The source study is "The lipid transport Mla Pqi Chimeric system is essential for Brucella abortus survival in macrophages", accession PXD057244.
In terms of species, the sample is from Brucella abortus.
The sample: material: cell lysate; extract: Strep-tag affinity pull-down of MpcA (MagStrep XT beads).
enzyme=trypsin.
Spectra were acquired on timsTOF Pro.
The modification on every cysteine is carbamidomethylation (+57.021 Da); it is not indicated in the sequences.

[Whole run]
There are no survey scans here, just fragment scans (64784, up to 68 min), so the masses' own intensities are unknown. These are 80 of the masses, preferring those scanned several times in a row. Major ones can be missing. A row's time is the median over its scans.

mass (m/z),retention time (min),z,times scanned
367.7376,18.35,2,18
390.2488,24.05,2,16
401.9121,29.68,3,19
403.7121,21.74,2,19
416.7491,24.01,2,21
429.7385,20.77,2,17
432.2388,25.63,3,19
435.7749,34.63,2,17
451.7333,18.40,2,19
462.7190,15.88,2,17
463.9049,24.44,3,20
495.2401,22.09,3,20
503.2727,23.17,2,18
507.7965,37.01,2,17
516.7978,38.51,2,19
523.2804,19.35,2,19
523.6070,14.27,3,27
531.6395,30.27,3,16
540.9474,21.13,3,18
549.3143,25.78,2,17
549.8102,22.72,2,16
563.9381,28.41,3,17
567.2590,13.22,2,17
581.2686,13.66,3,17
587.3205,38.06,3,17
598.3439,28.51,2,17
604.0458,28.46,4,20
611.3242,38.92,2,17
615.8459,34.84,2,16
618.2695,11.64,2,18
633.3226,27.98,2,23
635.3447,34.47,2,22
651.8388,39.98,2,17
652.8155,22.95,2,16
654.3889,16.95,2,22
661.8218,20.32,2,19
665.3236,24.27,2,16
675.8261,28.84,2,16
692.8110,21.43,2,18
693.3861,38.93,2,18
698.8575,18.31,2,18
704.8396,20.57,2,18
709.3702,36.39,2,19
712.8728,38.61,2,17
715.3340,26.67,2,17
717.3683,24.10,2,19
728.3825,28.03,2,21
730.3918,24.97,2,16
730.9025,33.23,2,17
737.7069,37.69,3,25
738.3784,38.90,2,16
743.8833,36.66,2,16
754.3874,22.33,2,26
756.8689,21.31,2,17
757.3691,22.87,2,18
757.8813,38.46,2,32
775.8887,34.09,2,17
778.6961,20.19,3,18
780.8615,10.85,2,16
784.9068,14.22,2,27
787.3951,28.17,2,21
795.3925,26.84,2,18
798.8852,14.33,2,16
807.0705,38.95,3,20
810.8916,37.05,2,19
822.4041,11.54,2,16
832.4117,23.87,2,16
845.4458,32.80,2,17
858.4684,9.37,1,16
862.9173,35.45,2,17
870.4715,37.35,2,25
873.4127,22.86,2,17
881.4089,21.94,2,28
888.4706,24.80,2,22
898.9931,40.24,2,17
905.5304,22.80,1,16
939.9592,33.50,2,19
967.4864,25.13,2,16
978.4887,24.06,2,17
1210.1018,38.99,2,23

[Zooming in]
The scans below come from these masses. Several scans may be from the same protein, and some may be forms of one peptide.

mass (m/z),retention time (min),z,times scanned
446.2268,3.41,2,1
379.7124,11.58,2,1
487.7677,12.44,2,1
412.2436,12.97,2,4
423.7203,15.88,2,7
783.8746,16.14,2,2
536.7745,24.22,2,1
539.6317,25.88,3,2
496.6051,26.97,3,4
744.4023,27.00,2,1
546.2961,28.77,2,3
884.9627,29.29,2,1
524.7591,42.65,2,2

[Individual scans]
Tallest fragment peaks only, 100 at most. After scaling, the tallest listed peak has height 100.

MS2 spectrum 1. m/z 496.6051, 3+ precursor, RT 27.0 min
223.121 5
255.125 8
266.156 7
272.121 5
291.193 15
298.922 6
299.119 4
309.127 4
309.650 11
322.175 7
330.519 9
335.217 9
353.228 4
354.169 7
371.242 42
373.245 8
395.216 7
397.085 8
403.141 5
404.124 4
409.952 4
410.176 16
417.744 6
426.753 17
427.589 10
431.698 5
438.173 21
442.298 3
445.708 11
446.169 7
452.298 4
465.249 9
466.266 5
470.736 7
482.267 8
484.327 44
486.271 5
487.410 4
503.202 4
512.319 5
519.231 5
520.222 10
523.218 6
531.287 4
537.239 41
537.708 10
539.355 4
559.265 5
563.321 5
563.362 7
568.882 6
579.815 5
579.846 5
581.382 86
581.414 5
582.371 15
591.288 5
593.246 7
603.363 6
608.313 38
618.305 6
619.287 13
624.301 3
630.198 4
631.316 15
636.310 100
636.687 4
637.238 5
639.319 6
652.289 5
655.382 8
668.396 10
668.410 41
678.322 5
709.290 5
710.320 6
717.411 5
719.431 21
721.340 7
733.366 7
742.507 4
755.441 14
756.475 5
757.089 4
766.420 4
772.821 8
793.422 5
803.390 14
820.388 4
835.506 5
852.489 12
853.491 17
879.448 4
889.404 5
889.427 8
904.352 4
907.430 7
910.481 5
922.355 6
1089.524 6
Candidate: NGHEVVPSSPLVPR
How sure: near certain, 98%
Other possibilities: -
Peak identities:
| m/z | ion |
|---|---|
| 291.19 | y5 2+ |
| 309.13 | b3 |
| 309.65 | b6-H2O 2+ |
| 353.23 | y3-H2O |
| 371.24 | y3 |
| 410.18 | a4 |
| 417.74 | y8-H2O 2+ |
| 426.75 | y8 2+ |
| 438.17 | b4 |
| 445.71 | b9-NH3 2+ |
| 465.25 | int. HEVV |
| 484.33 | y4 |
| 519.23 | b5-H2O |
| 520.22 | b5-NH3 |
| 537.24 | b5 |
| 581.38 | y5 |
| 608.31 | a6 |
| 618.31 | b6-H2O |
| 619.29 | b6-NH3 |
| 636.31 | b6 |
| 668.41 | y6 |
| 733.37 | b7 |
| 755.44 | y7 |
| 820.39 | b8 |
| 852.49 | y8 |
| 889.43 | b9-H2O |
| 907.43 | b9 |

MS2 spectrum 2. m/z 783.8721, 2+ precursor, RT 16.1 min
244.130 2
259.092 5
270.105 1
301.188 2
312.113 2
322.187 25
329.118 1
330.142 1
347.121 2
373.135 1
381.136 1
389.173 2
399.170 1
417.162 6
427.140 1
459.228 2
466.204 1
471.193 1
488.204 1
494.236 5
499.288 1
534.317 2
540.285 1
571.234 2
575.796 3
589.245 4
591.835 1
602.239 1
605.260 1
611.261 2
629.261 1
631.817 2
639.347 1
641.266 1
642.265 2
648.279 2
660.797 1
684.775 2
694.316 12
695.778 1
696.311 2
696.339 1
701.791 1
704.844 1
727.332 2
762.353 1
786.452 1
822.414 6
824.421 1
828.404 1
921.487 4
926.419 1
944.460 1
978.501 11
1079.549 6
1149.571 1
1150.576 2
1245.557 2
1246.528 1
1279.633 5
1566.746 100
Candidate: ASEEATGVKAEGDFR
How sure: near certain, 99%
Other possibilities: -
Peak identities:
| m/z | ion |
|---|---|
| 270.11 | b3-H2O |
| 322.19 | y2 |
| 373.14 | int. AEGD |
| 417.16 | b4 |
| 488.20 | b5 |
| 494.24 | y4 |
| 540.29 | y10 2+ |
| 571.23 | b6-H2O |
| 575.80 | y11 2+ |
| 589.25 | b6 |
| 605.26 | y5-H2O |
| 694.32 | y6 |
| 696.34 | y13-NH3 2+ |
| 704.84 | y13 2+ |
| 727.33 | b8-H2O |
| 822.41 | y7 |
| 921.49 | y8 |
| 944.46 | b10 |
| 978.50 | y9 |
| 1079.55 | y10 |
| 1150.58 | y11 |
| 1245.56 | b13 |
| 1279.63 | y12 |
| 1566.75 | precursor |

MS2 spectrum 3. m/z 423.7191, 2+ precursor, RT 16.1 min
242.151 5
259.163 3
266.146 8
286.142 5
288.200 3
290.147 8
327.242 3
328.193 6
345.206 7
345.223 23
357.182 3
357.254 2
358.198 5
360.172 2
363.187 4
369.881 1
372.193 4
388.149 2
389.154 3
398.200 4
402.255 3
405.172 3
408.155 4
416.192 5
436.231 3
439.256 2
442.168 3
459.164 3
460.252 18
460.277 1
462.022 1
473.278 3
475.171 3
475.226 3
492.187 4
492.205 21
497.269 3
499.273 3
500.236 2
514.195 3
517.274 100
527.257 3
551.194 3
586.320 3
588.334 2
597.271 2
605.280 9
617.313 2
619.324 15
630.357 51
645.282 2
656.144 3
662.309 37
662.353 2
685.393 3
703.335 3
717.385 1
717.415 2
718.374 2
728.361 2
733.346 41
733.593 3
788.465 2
Candidate: IAGLSDDR
How sure: near certain, 99%
Other possibilities: -
Peak identities:
| m/z | ion |
|---|---|
| 242.15 | b3 |
| 290.15 | y2 |
| 388.15 | y3-NH3 |
| 405.17 | y3 |
| 475.17 | y4-NH3 |
| 492.21 | y4 |
| 605.28 | y5 |
| 645.28 | y6-NH3 |
| 662.31 | y6 |
| 733.35 | y7 |
Likely also present: ESLGDAVR (2+), giving y3 345.22, y4 460.25, y5 517.27, y6 630.36, y7 717.39

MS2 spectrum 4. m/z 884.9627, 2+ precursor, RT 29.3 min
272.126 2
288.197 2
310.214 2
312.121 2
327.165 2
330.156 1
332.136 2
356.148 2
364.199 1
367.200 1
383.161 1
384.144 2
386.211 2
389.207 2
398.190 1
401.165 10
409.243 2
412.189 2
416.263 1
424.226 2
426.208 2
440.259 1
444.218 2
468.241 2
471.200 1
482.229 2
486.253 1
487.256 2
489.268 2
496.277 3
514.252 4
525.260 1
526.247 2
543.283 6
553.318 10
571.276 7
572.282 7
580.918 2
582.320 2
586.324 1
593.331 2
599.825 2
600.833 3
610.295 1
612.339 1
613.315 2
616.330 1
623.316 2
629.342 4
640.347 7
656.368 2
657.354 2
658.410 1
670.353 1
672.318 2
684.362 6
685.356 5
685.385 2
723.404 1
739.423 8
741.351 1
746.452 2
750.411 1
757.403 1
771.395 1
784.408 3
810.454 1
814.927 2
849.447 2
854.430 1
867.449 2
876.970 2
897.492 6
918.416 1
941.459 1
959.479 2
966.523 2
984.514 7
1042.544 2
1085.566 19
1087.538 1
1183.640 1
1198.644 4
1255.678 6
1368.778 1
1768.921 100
Candidate: AAEELGITSSAVSHQLR
How sure: near certain, 99%
Other possibilities: -
Peak identities:
| m/z | ion |
|---|---|
| 272.13 | b3 |
| 383.16 | b4-H2O |
| 401.17 | b4 |
| 416.26 | y3 |
| 486.25 | a5 |
| 514.25 | b5 |
| 543.28 | y10 2+ |
| 553.32 | y4 |
| 571.28 | b6 |
| 599.83 | y11 2+ |
| 623.32 | y5-NH3 |
| 640.35 | y5 |
| 684.36 | b7 |
| 739.42 | y6 |
| 741.35 | b15 2+ |
| 810.45 | y7 |
| 849.45 | y16 2+ |
| 854.43 | b9-H2O |
| 897.49 | y8 |
| 941.46 | b10-H2O |
| 959.48 | b10 |
| 966.52 | y9-H2O |
| 984.51 | y9 |
| 1085.57 | y10 |
| 1198.64 | y11 |
| 1255.68 | y12 |
| 1368.78 | y13 |
| 1768.92 | precursor |

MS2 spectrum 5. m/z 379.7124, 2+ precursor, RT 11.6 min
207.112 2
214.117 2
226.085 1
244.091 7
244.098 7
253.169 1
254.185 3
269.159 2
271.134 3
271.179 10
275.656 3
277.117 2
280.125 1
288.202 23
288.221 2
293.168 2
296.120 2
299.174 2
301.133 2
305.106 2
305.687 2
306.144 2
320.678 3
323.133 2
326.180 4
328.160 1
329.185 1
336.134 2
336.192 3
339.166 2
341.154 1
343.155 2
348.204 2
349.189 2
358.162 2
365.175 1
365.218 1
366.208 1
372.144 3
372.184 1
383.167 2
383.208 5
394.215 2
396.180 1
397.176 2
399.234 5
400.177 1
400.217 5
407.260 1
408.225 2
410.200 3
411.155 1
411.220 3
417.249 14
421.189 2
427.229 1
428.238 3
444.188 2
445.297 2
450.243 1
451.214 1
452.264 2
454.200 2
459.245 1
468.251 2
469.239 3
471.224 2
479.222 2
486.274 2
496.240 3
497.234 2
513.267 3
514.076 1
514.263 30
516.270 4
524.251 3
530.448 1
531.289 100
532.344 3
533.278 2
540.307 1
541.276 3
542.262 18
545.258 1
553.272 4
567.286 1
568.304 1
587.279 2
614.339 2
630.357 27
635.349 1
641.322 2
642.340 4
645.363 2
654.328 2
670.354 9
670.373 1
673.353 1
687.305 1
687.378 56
Candidate: AGVNEIR
How sure: near certain, 99%
Other possibilities: -
Peak identities:
| m/z | ion |
|---|---|
| 214.12 | int. VN |
| 244.09 | int. NE |
| 271.18 | y2-NH3 |
| 288.20 | y2 |
| 399.23 | y3-H2O |
| 400.22 | y3-NH3 |
| 417.25 | y3 |
| 454.20 | b5-NH3 |
| 471.22 | b5 |
| 514.26 | y4-NH3 |
| 531.29 | y4 |
| 567.29 | b6-NH3 |
| 630.36 | y5 |
| 670.35 | y6-NH3 |
| 687.38 | y6 |

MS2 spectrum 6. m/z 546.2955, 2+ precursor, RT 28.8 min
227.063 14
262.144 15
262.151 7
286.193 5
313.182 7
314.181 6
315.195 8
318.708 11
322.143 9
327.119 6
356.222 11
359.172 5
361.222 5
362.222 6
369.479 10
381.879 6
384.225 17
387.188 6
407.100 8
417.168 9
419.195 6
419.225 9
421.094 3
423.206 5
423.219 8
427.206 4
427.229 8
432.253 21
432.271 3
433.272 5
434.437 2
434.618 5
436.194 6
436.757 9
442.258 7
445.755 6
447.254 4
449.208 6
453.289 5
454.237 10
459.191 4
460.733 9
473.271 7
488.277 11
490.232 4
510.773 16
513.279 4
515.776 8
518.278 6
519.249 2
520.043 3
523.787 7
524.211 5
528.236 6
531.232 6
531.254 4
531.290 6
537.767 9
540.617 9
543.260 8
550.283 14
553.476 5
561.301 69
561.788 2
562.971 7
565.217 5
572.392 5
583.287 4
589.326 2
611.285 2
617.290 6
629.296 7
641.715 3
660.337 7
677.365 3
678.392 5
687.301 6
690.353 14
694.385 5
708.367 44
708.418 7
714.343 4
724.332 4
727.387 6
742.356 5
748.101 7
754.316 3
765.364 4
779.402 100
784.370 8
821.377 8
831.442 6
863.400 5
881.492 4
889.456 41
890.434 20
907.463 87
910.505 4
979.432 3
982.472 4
Candidate: ALQAFEAVSR
How sure: near certain, 99%
Other possibilities: -
Peak identities:
| m/z | ion |
|---|---|
| 262.15 | y2 |
| 313.18 | b3 |
| 361.22 | y3 |
| 384.23 | b4 |
| 387.19 | int. EAVS |
| 419.20 | int. AFEA |
| 432.25 | y4 |
| 454.24 | y8 2+ |
| 510.77 | y9 2+ |
| 513.28 | b5-H2O |
| 531.29 | b5 |
| 561.30 | y5 |
| 660.34 | b6 |
| 690.35 | y6-H2O |
| 708.37 | y6 |
| 714.34 | b7-NH3 |
| 779.40 | y7 |
| 889.46 | y8-H2O |
| 890.43 | y8-NH3 |
| 907.46 | y8 |

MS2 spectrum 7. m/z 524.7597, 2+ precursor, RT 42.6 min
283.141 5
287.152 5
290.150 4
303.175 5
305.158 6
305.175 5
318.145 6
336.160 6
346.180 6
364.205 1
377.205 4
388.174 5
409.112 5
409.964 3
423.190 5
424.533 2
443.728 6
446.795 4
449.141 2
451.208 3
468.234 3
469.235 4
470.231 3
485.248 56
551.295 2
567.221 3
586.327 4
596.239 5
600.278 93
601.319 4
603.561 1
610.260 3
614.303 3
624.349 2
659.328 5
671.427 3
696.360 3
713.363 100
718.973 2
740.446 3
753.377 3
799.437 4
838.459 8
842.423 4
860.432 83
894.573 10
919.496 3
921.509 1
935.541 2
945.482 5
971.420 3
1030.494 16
Candidate: STFLDYFR
How sure: near certain, 99%
Other possibilities: -
Peak identities:
| m/z | ion |
|---|---|
| 305.16 | y2-NH3 |
| 318.15 | b3-H2O |
| 336.16 | b3 |
| 485.25 | y3 |
| 600.28 | y4 |
| 713.36 | y5 |
| 842.42 | y6-H2O |
| 860.43 | y6 |

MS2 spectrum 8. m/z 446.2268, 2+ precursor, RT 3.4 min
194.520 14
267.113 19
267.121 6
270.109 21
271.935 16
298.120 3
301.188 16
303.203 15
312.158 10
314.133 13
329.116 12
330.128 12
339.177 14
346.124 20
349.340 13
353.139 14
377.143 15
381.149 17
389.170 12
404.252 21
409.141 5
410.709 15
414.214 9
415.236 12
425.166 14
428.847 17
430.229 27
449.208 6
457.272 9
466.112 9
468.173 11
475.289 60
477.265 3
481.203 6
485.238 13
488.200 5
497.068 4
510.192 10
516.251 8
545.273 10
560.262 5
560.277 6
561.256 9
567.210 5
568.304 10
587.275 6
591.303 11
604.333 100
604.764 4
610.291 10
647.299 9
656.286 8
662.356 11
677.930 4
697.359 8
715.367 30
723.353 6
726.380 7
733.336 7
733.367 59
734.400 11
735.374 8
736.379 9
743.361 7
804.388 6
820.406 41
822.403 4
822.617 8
Against scan 2, the neutral mass is about 675.29 Da lighter. Recurring here: that scan's b5. Shifted by that mass: that scan's y9 to 303.20 (y3 here), y10 to 404.25 (y4 here), y11 to 475.29 (y5 here), y12 to 604.33 (y6 here).
Candidate: ASEEATGVK
How sure: near certain, 99%
Other possibilities: -
Peak identities:
| m/z | ion |
|---|---|
| 270.11 | b3-H2O |
| 303.20 | y3 |
| 330.13 | int. EEA |
| 346.12 | int. SEE |
| 404.25 | y4 |
| 410.71 | y8 2+ |
| 475.29 | y5 |
| 488.20 | b5 |
| 604.33 | y6 |
| 715.37 | y7-H2O |
| 820.41 | y8 |

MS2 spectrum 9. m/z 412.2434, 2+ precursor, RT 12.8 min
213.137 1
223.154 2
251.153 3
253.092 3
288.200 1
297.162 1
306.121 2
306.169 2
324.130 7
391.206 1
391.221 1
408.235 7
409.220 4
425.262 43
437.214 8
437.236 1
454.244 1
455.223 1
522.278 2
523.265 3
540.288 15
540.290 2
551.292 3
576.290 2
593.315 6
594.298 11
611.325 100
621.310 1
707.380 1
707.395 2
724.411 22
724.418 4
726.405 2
Candidate: VIADHLR
How sure: near certain, 99%
Other possibilities: -
Peak identities:
| m/z | ion |
|---|---|
| 253.09 | int. DH |
| 288.20 | y2 |
| 297.16 | y5-H2O 2+ |
| 306.17 | y5 2+ |
| 324.13 | int. ADH |
| 408.24 | y3-NH3 |
| 425.26 | y3 |
| 437.21 | int. IADH |
| 522.28 | y4-H2O |
| 523.27 | y4-NH3 |
| 540.29 | y4 |
| 593.32 | y5-H2O |
| 594.30 | y5-NH3 |
| 611.33 | y5 |
| 707.38 | y6-NH3 |
| 724.41 | y6 |

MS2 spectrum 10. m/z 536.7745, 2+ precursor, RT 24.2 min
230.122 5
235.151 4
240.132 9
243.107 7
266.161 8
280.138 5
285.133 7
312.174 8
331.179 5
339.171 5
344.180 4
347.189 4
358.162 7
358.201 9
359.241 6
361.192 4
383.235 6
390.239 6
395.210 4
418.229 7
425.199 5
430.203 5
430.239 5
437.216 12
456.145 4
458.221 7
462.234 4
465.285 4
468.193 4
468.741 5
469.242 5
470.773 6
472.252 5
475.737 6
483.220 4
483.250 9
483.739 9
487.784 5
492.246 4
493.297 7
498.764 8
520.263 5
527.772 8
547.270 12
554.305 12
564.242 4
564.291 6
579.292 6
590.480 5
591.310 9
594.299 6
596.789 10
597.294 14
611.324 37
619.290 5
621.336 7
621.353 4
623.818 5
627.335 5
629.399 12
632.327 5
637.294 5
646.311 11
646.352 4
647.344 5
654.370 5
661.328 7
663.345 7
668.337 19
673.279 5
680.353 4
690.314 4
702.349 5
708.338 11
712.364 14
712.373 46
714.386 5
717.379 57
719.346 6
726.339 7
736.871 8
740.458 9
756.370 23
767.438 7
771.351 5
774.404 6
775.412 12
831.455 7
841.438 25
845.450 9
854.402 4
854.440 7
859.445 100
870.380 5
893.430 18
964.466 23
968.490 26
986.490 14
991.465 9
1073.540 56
Candidate: NVFTGLEHR
How sure: very likely, 90%
Other possibilities: -
Peak identities:
| m/z | ion |
|---|---|
| 312.17 | y2 |
| 361.19 | b3 |
| 437.22 | int. GLEH |
| 462.23 | b4 |
| 527.77 | precursor-H2O 2+ |
| 554.31 | y4 |
| 594.30 | y5-NH3 |
| 611.32 | y5 |
| 712.37 | y6 |
| 841.44 | y7-H2O |
| 859.45 | y7 |
Likely also present: HFGITAEHAVEAAEK (3+), giving b2 285.13, y4 418.23, y5 547.27, y7 717.38, b7 756.37, y8 854.44, b8 893.43, b9 964.47

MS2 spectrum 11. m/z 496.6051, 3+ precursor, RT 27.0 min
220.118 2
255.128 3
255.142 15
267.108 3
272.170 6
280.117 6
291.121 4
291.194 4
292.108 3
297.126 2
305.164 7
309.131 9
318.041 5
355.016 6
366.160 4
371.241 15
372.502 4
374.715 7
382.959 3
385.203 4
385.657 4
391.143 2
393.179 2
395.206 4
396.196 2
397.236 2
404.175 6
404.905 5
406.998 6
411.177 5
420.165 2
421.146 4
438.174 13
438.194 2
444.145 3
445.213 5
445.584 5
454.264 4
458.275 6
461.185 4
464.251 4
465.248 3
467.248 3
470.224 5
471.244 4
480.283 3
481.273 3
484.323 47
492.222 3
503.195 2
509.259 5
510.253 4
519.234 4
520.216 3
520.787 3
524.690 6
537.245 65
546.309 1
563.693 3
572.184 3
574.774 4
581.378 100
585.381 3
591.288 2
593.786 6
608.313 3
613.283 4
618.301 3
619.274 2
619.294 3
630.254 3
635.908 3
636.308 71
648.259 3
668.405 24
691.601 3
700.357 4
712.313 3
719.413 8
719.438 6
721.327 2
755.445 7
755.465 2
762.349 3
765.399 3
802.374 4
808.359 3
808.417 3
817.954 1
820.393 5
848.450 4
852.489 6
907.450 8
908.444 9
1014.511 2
Same precursor as scan 1 and at about the same time. Recurring here: scan 1's b8, y3, y4, y5, y5 2+, y6, y7 and y8.
Candidate: NGHEVVPSSPLVPR
How sure: near certain, 99%
Other possibilities: -
Peak identities:
| m/z | ion |
|---|---|
| 255.14 | y2-NH3 |
| 267.11 | int. HE |
| 272.17 | y2 |
| 291.12 | b3-H2O |
| 291.19 | y5 2+ |
| 292.11 | b3-NH3 |
| 309.13 | b3 |
| 371.24 | y3 |
| 420.17 | b4-H2O |
| 421.15 | b4-NH3 |
| 438.17 | b4 |
| 445.21 | b9-H2O 2+ |
| 465.25 | int. HEVV |
| 484.32 | y4 |
| 519.23 | b5-H2O |
| 520.22 | b5-NH3 |
| 537.25 | b5 |
| 581.38 | y5 |
| 608.31 | a6 |
| 618.30 | b6-H2O |
| 619.27 | b6-NH3 |
| 636.31 | b6 |
| 668.41 | y6 |
| 755.45 | y7 |
| 802.37 | b8-H2O |
| 820.39 | b8 |
| 852.49 | y8 |

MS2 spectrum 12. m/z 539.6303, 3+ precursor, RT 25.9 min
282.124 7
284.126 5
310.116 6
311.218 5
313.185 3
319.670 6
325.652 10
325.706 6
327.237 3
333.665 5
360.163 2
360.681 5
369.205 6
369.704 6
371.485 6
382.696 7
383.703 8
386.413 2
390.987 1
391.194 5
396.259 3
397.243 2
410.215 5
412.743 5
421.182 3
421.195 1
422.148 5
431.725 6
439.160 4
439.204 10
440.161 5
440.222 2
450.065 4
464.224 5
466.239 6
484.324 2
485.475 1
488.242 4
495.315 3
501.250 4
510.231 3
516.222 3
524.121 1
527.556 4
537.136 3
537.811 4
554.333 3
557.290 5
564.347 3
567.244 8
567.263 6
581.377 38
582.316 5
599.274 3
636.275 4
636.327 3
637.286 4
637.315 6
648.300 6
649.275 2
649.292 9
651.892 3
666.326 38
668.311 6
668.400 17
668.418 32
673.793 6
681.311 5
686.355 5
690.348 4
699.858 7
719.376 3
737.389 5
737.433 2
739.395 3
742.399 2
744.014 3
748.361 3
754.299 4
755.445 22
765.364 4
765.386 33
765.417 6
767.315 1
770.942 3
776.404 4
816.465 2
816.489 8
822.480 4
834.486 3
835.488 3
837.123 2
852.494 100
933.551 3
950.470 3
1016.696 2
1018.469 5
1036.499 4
Compared with scan 1, the neutral mass is about 129.08 Da heavier. Recurring here: that scan's y4, y5, y6, y7 and y8. Moved by the same mass: that scan's b4 to 567.24 (b5 here), b5 to 666.33 (b6 here), b6 to 765.39 (b7 here), b9 to 1036.50 (b10 here).
Candidate: KN[+0.9840]GHEVVPSSPLVPR
How sure: very likely, 90%
Other possibilities: -
Peak identities:
| m/z | ion |
|---|---|
| 284.13 | b5 2+ |
| 310.12 | int. N[+0.9840]GH |
| 325.71 | y6-H2O 2+ |
| 333.67 | b6 2+ |
| 369.70 | y7-NH3 2+ |
| 397.24 | int. SPLV |
| 421.18 | b4-NH3 |
| 431.73 | b8 2+ |
| 439.16 | int. N[+0.9840]GHE |
| 466.24 | b9-H2O 2+ |
| 484.32 | y4 |
| 564.35 | y5-NH3 |
| 567.24 | b5 |
| 581.38 | y5 |
| 648.30 | b6-H2O |
| 649.29 | b6-NH3 |
| 666.33 | b6 |
| 668.42 | y6 |
| 737.39 | a7 |
| 737.43 | y7-H2O |
| 748.36 | b7-NH3 |
| 755.45 | y7 |
| 765.39 | b7 |
| 834.49 | y8-H2O |
| 835.49 | y8-H2O M+1 |
| 852.49 | y8 |
| 933.55 | y9-H2O |
| 1036.50 | b10 |

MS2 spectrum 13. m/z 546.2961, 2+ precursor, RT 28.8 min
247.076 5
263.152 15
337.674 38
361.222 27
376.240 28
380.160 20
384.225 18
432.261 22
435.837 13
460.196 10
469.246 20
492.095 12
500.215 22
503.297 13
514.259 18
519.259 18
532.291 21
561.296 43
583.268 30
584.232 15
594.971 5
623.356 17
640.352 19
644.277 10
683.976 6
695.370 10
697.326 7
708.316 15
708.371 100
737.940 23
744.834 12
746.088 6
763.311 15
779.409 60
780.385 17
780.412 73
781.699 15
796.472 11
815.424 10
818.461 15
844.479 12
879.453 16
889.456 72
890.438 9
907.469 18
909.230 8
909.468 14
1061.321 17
Same precursor as scan 6 and at about the same time. Shared peaks include that scan's b4, y3, y4, y5, y6, y7 and y8.
Candidate: ALQAFEAVSR
How sure: near certain, 99%
Other possibilities: -
Peak identities:
| m/z | ion |
|---|---|
| 361.22 | y3 |
| 384.23 | b4 |
| 432.26 | y4 |
| 561.30 | y5 |
| 708.37 | y6 |
| 779.41 | y7 |
| 889.46 | y8-H2O |
| 890.44 | y8-NH3 |
| 907.47 | y8 |

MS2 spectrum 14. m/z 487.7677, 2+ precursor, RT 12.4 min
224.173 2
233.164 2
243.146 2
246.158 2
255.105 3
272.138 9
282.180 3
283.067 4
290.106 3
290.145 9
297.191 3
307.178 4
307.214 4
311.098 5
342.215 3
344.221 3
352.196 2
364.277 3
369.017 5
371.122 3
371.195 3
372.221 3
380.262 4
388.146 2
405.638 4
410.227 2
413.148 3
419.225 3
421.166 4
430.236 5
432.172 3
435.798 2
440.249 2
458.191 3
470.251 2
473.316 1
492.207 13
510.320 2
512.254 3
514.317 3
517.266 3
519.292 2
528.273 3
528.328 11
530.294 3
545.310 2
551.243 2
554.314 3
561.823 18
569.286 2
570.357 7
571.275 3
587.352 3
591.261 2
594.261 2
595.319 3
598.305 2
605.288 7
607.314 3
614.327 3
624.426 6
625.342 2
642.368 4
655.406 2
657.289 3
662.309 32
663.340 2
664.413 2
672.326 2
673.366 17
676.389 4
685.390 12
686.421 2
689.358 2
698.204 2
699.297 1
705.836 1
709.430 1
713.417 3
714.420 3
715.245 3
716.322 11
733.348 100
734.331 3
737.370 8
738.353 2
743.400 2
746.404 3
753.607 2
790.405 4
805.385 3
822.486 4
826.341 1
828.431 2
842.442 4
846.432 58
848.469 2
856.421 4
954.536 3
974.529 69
Against scan 3, the neutral mass is about 128.10 Da heavier. Recurring here: scan 3's y2, y4, y5, y6 and y7.
Candidate: KIAGLSDDR
How sure: near certain, 99%
Other possibilities: -
Peak identities:
| m/z | ion |
|---|---|
| 224.17 | b2-H2O |
| 233.16 | b5-H2O 2+ |
| 272.14 | y2-H2O |
| 290.15 | y2 |
| 388.15 | y3-NH3 |
| 492.21 | y4 |
| 570.36 | b6 |
| 605.29 | y5 |
| 662.31 | y6 |
| 685.39 | b7 |
| 716.32 | y7-NH3 |
| 733.35 | y7 |
| 828.43 | y8-H2O |
| 846.43 | y8 |
| 974.53 | precursor |
Likely also present: NKVPALQANPQKR (3+), giving b2 243.15, b3 342.22, y4 528.33, y5 642.37, b8 822.49

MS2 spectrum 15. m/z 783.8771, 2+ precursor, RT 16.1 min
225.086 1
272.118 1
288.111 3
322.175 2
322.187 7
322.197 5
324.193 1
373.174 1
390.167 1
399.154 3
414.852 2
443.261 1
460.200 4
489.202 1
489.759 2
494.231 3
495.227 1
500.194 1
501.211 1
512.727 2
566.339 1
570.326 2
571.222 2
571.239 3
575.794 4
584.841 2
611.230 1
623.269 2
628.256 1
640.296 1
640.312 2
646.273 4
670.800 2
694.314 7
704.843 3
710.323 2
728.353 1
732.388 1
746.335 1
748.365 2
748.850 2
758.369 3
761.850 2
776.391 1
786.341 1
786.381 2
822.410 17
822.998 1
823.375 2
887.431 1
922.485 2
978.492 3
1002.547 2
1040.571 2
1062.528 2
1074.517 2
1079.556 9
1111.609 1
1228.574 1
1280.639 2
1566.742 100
Same precursor as scan 2 and at about the same time. The peaks in common include that scan's y2, y4, y6, y7, y9, y10, y11 2+ and y13 2+.
Candidate: ASEEATGVKAEGDFR
How sure: near certain, 99%
Other possibilities: -
Peak identities:
| m/z | ion |
|---|---|
| 322.19 | y2 |
| 399.15 | b4-H2O |
| 489.76 | y9 2+ |
| 494.23 | y4 |
| 571.24 | b6-H2O |
| 575.79 | y11 2+ |
| 623.27 | y5 |
| 628.26 | b7-H2O |
| 640.31 | y12 2+ |
| 646.27 | b7 |
| 694.31 | y6 |
| 704.84 | y13 2+ |
| 748.37 | y14 2+ |
| 822.41 | y7 |
| 978.49 | y9 |
| 1062.53 | y10-NH3 |
| 1079.56 | y10 |
| 1566.74 | precursor |

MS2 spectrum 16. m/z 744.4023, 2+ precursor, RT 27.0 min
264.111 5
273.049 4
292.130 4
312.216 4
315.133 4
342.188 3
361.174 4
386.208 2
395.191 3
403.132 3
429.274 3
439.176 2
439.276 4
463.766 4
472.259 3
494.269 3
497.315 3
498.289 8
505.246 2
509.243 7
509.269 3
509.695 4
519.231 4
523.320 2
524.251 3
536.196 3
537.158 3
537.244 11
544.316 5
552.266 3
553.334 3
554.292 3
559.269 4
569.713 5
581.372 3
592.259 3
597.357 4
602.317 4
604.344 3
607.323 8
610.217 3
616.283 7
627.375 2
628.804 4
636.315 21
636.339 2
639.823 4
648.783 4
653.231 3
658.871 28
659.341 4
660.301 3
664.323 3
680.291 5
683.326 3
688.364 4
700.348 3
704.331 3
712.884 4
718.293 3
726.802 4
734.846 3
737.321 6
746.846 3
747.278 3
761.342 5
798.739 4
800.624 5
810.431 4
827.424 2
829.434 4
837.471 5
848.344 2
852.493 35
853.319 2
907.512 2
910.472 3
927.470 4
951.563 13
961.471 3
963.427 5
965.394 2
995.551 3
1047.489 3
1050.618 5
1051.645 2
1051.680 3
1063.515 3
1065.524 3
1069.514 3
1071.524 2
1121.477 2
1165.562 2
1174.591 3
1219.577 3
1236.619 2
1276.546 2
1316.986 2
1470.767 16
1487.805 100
Same neutral mass as scan 1, in a different charge state and at about the same time. Shared peaks include that scan's b5, b6, y5 and y8.
Candidate: NGHEVVPSSPLVPR
How sure: very likely, 90%
Other possibilities: -
Peak identities:
| m/z | ion |
|---|---|
| 509.24 | a5 |
| 519.23 | b5-H2O |
| 537.24 | b5 |
| 581.37 | y5 |
| 636.32 | b6 |
| 658.87 | y12 2+ |
| 852.49 | y8 |
| 951.56 | y9 |
| 1050.62 | y10 |
| 1487.81 | precursor |

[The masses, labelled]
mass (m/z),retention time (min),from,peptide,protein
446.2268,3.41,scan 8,ASEEATGVK,alaS
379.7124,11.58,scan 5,AGVNEIR,alaS
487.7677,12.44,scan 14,KIAGLSDDR,alaS
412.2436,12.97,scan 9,VIADHLR,alaS
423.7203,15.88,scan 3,IAGLSDDR,alaS
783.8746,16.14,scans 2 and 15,ASEEATGVKAEGDFR,alaS
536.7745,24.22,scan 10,NVFTGLEHR,alaS
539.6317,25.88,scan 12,KN[+0.9840]GHEVVPSSPLVPR,alaS
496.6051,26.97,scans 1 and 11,NGHEVVPSSPLVPR,alaS
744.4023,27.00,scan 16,NGHEVVPSSPLVPR,alaS
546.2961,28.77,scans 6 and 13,ALQAFEAVSR,"Transcriptional regulator, LysR family (Q577F6)"
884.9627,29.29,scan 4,AAEELGITSSAVSHQLR,"Transcriptional regulator, LysR family (Q577F6)"
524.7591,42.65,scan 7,STFLDYFR,alaS

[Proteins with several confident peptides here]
- Scans 1, 2, 3, 5, 7, 8, 9, 10, 11, 12, 14, 15 and 16: 10 peptides of Alanine--tRNA ligase (alaS, Q57CU0). These scans cover residues 2-31, 48-56, 142-150, 256-270 and 275-281 of its 885 residues.
- Scans 4, 6 and 13: 2 peptides of Transcriptional regulator, LysR family (BruAb2_0835, Q577F6). These scans cover residues 7-16 and 23-39 of its 295 residues.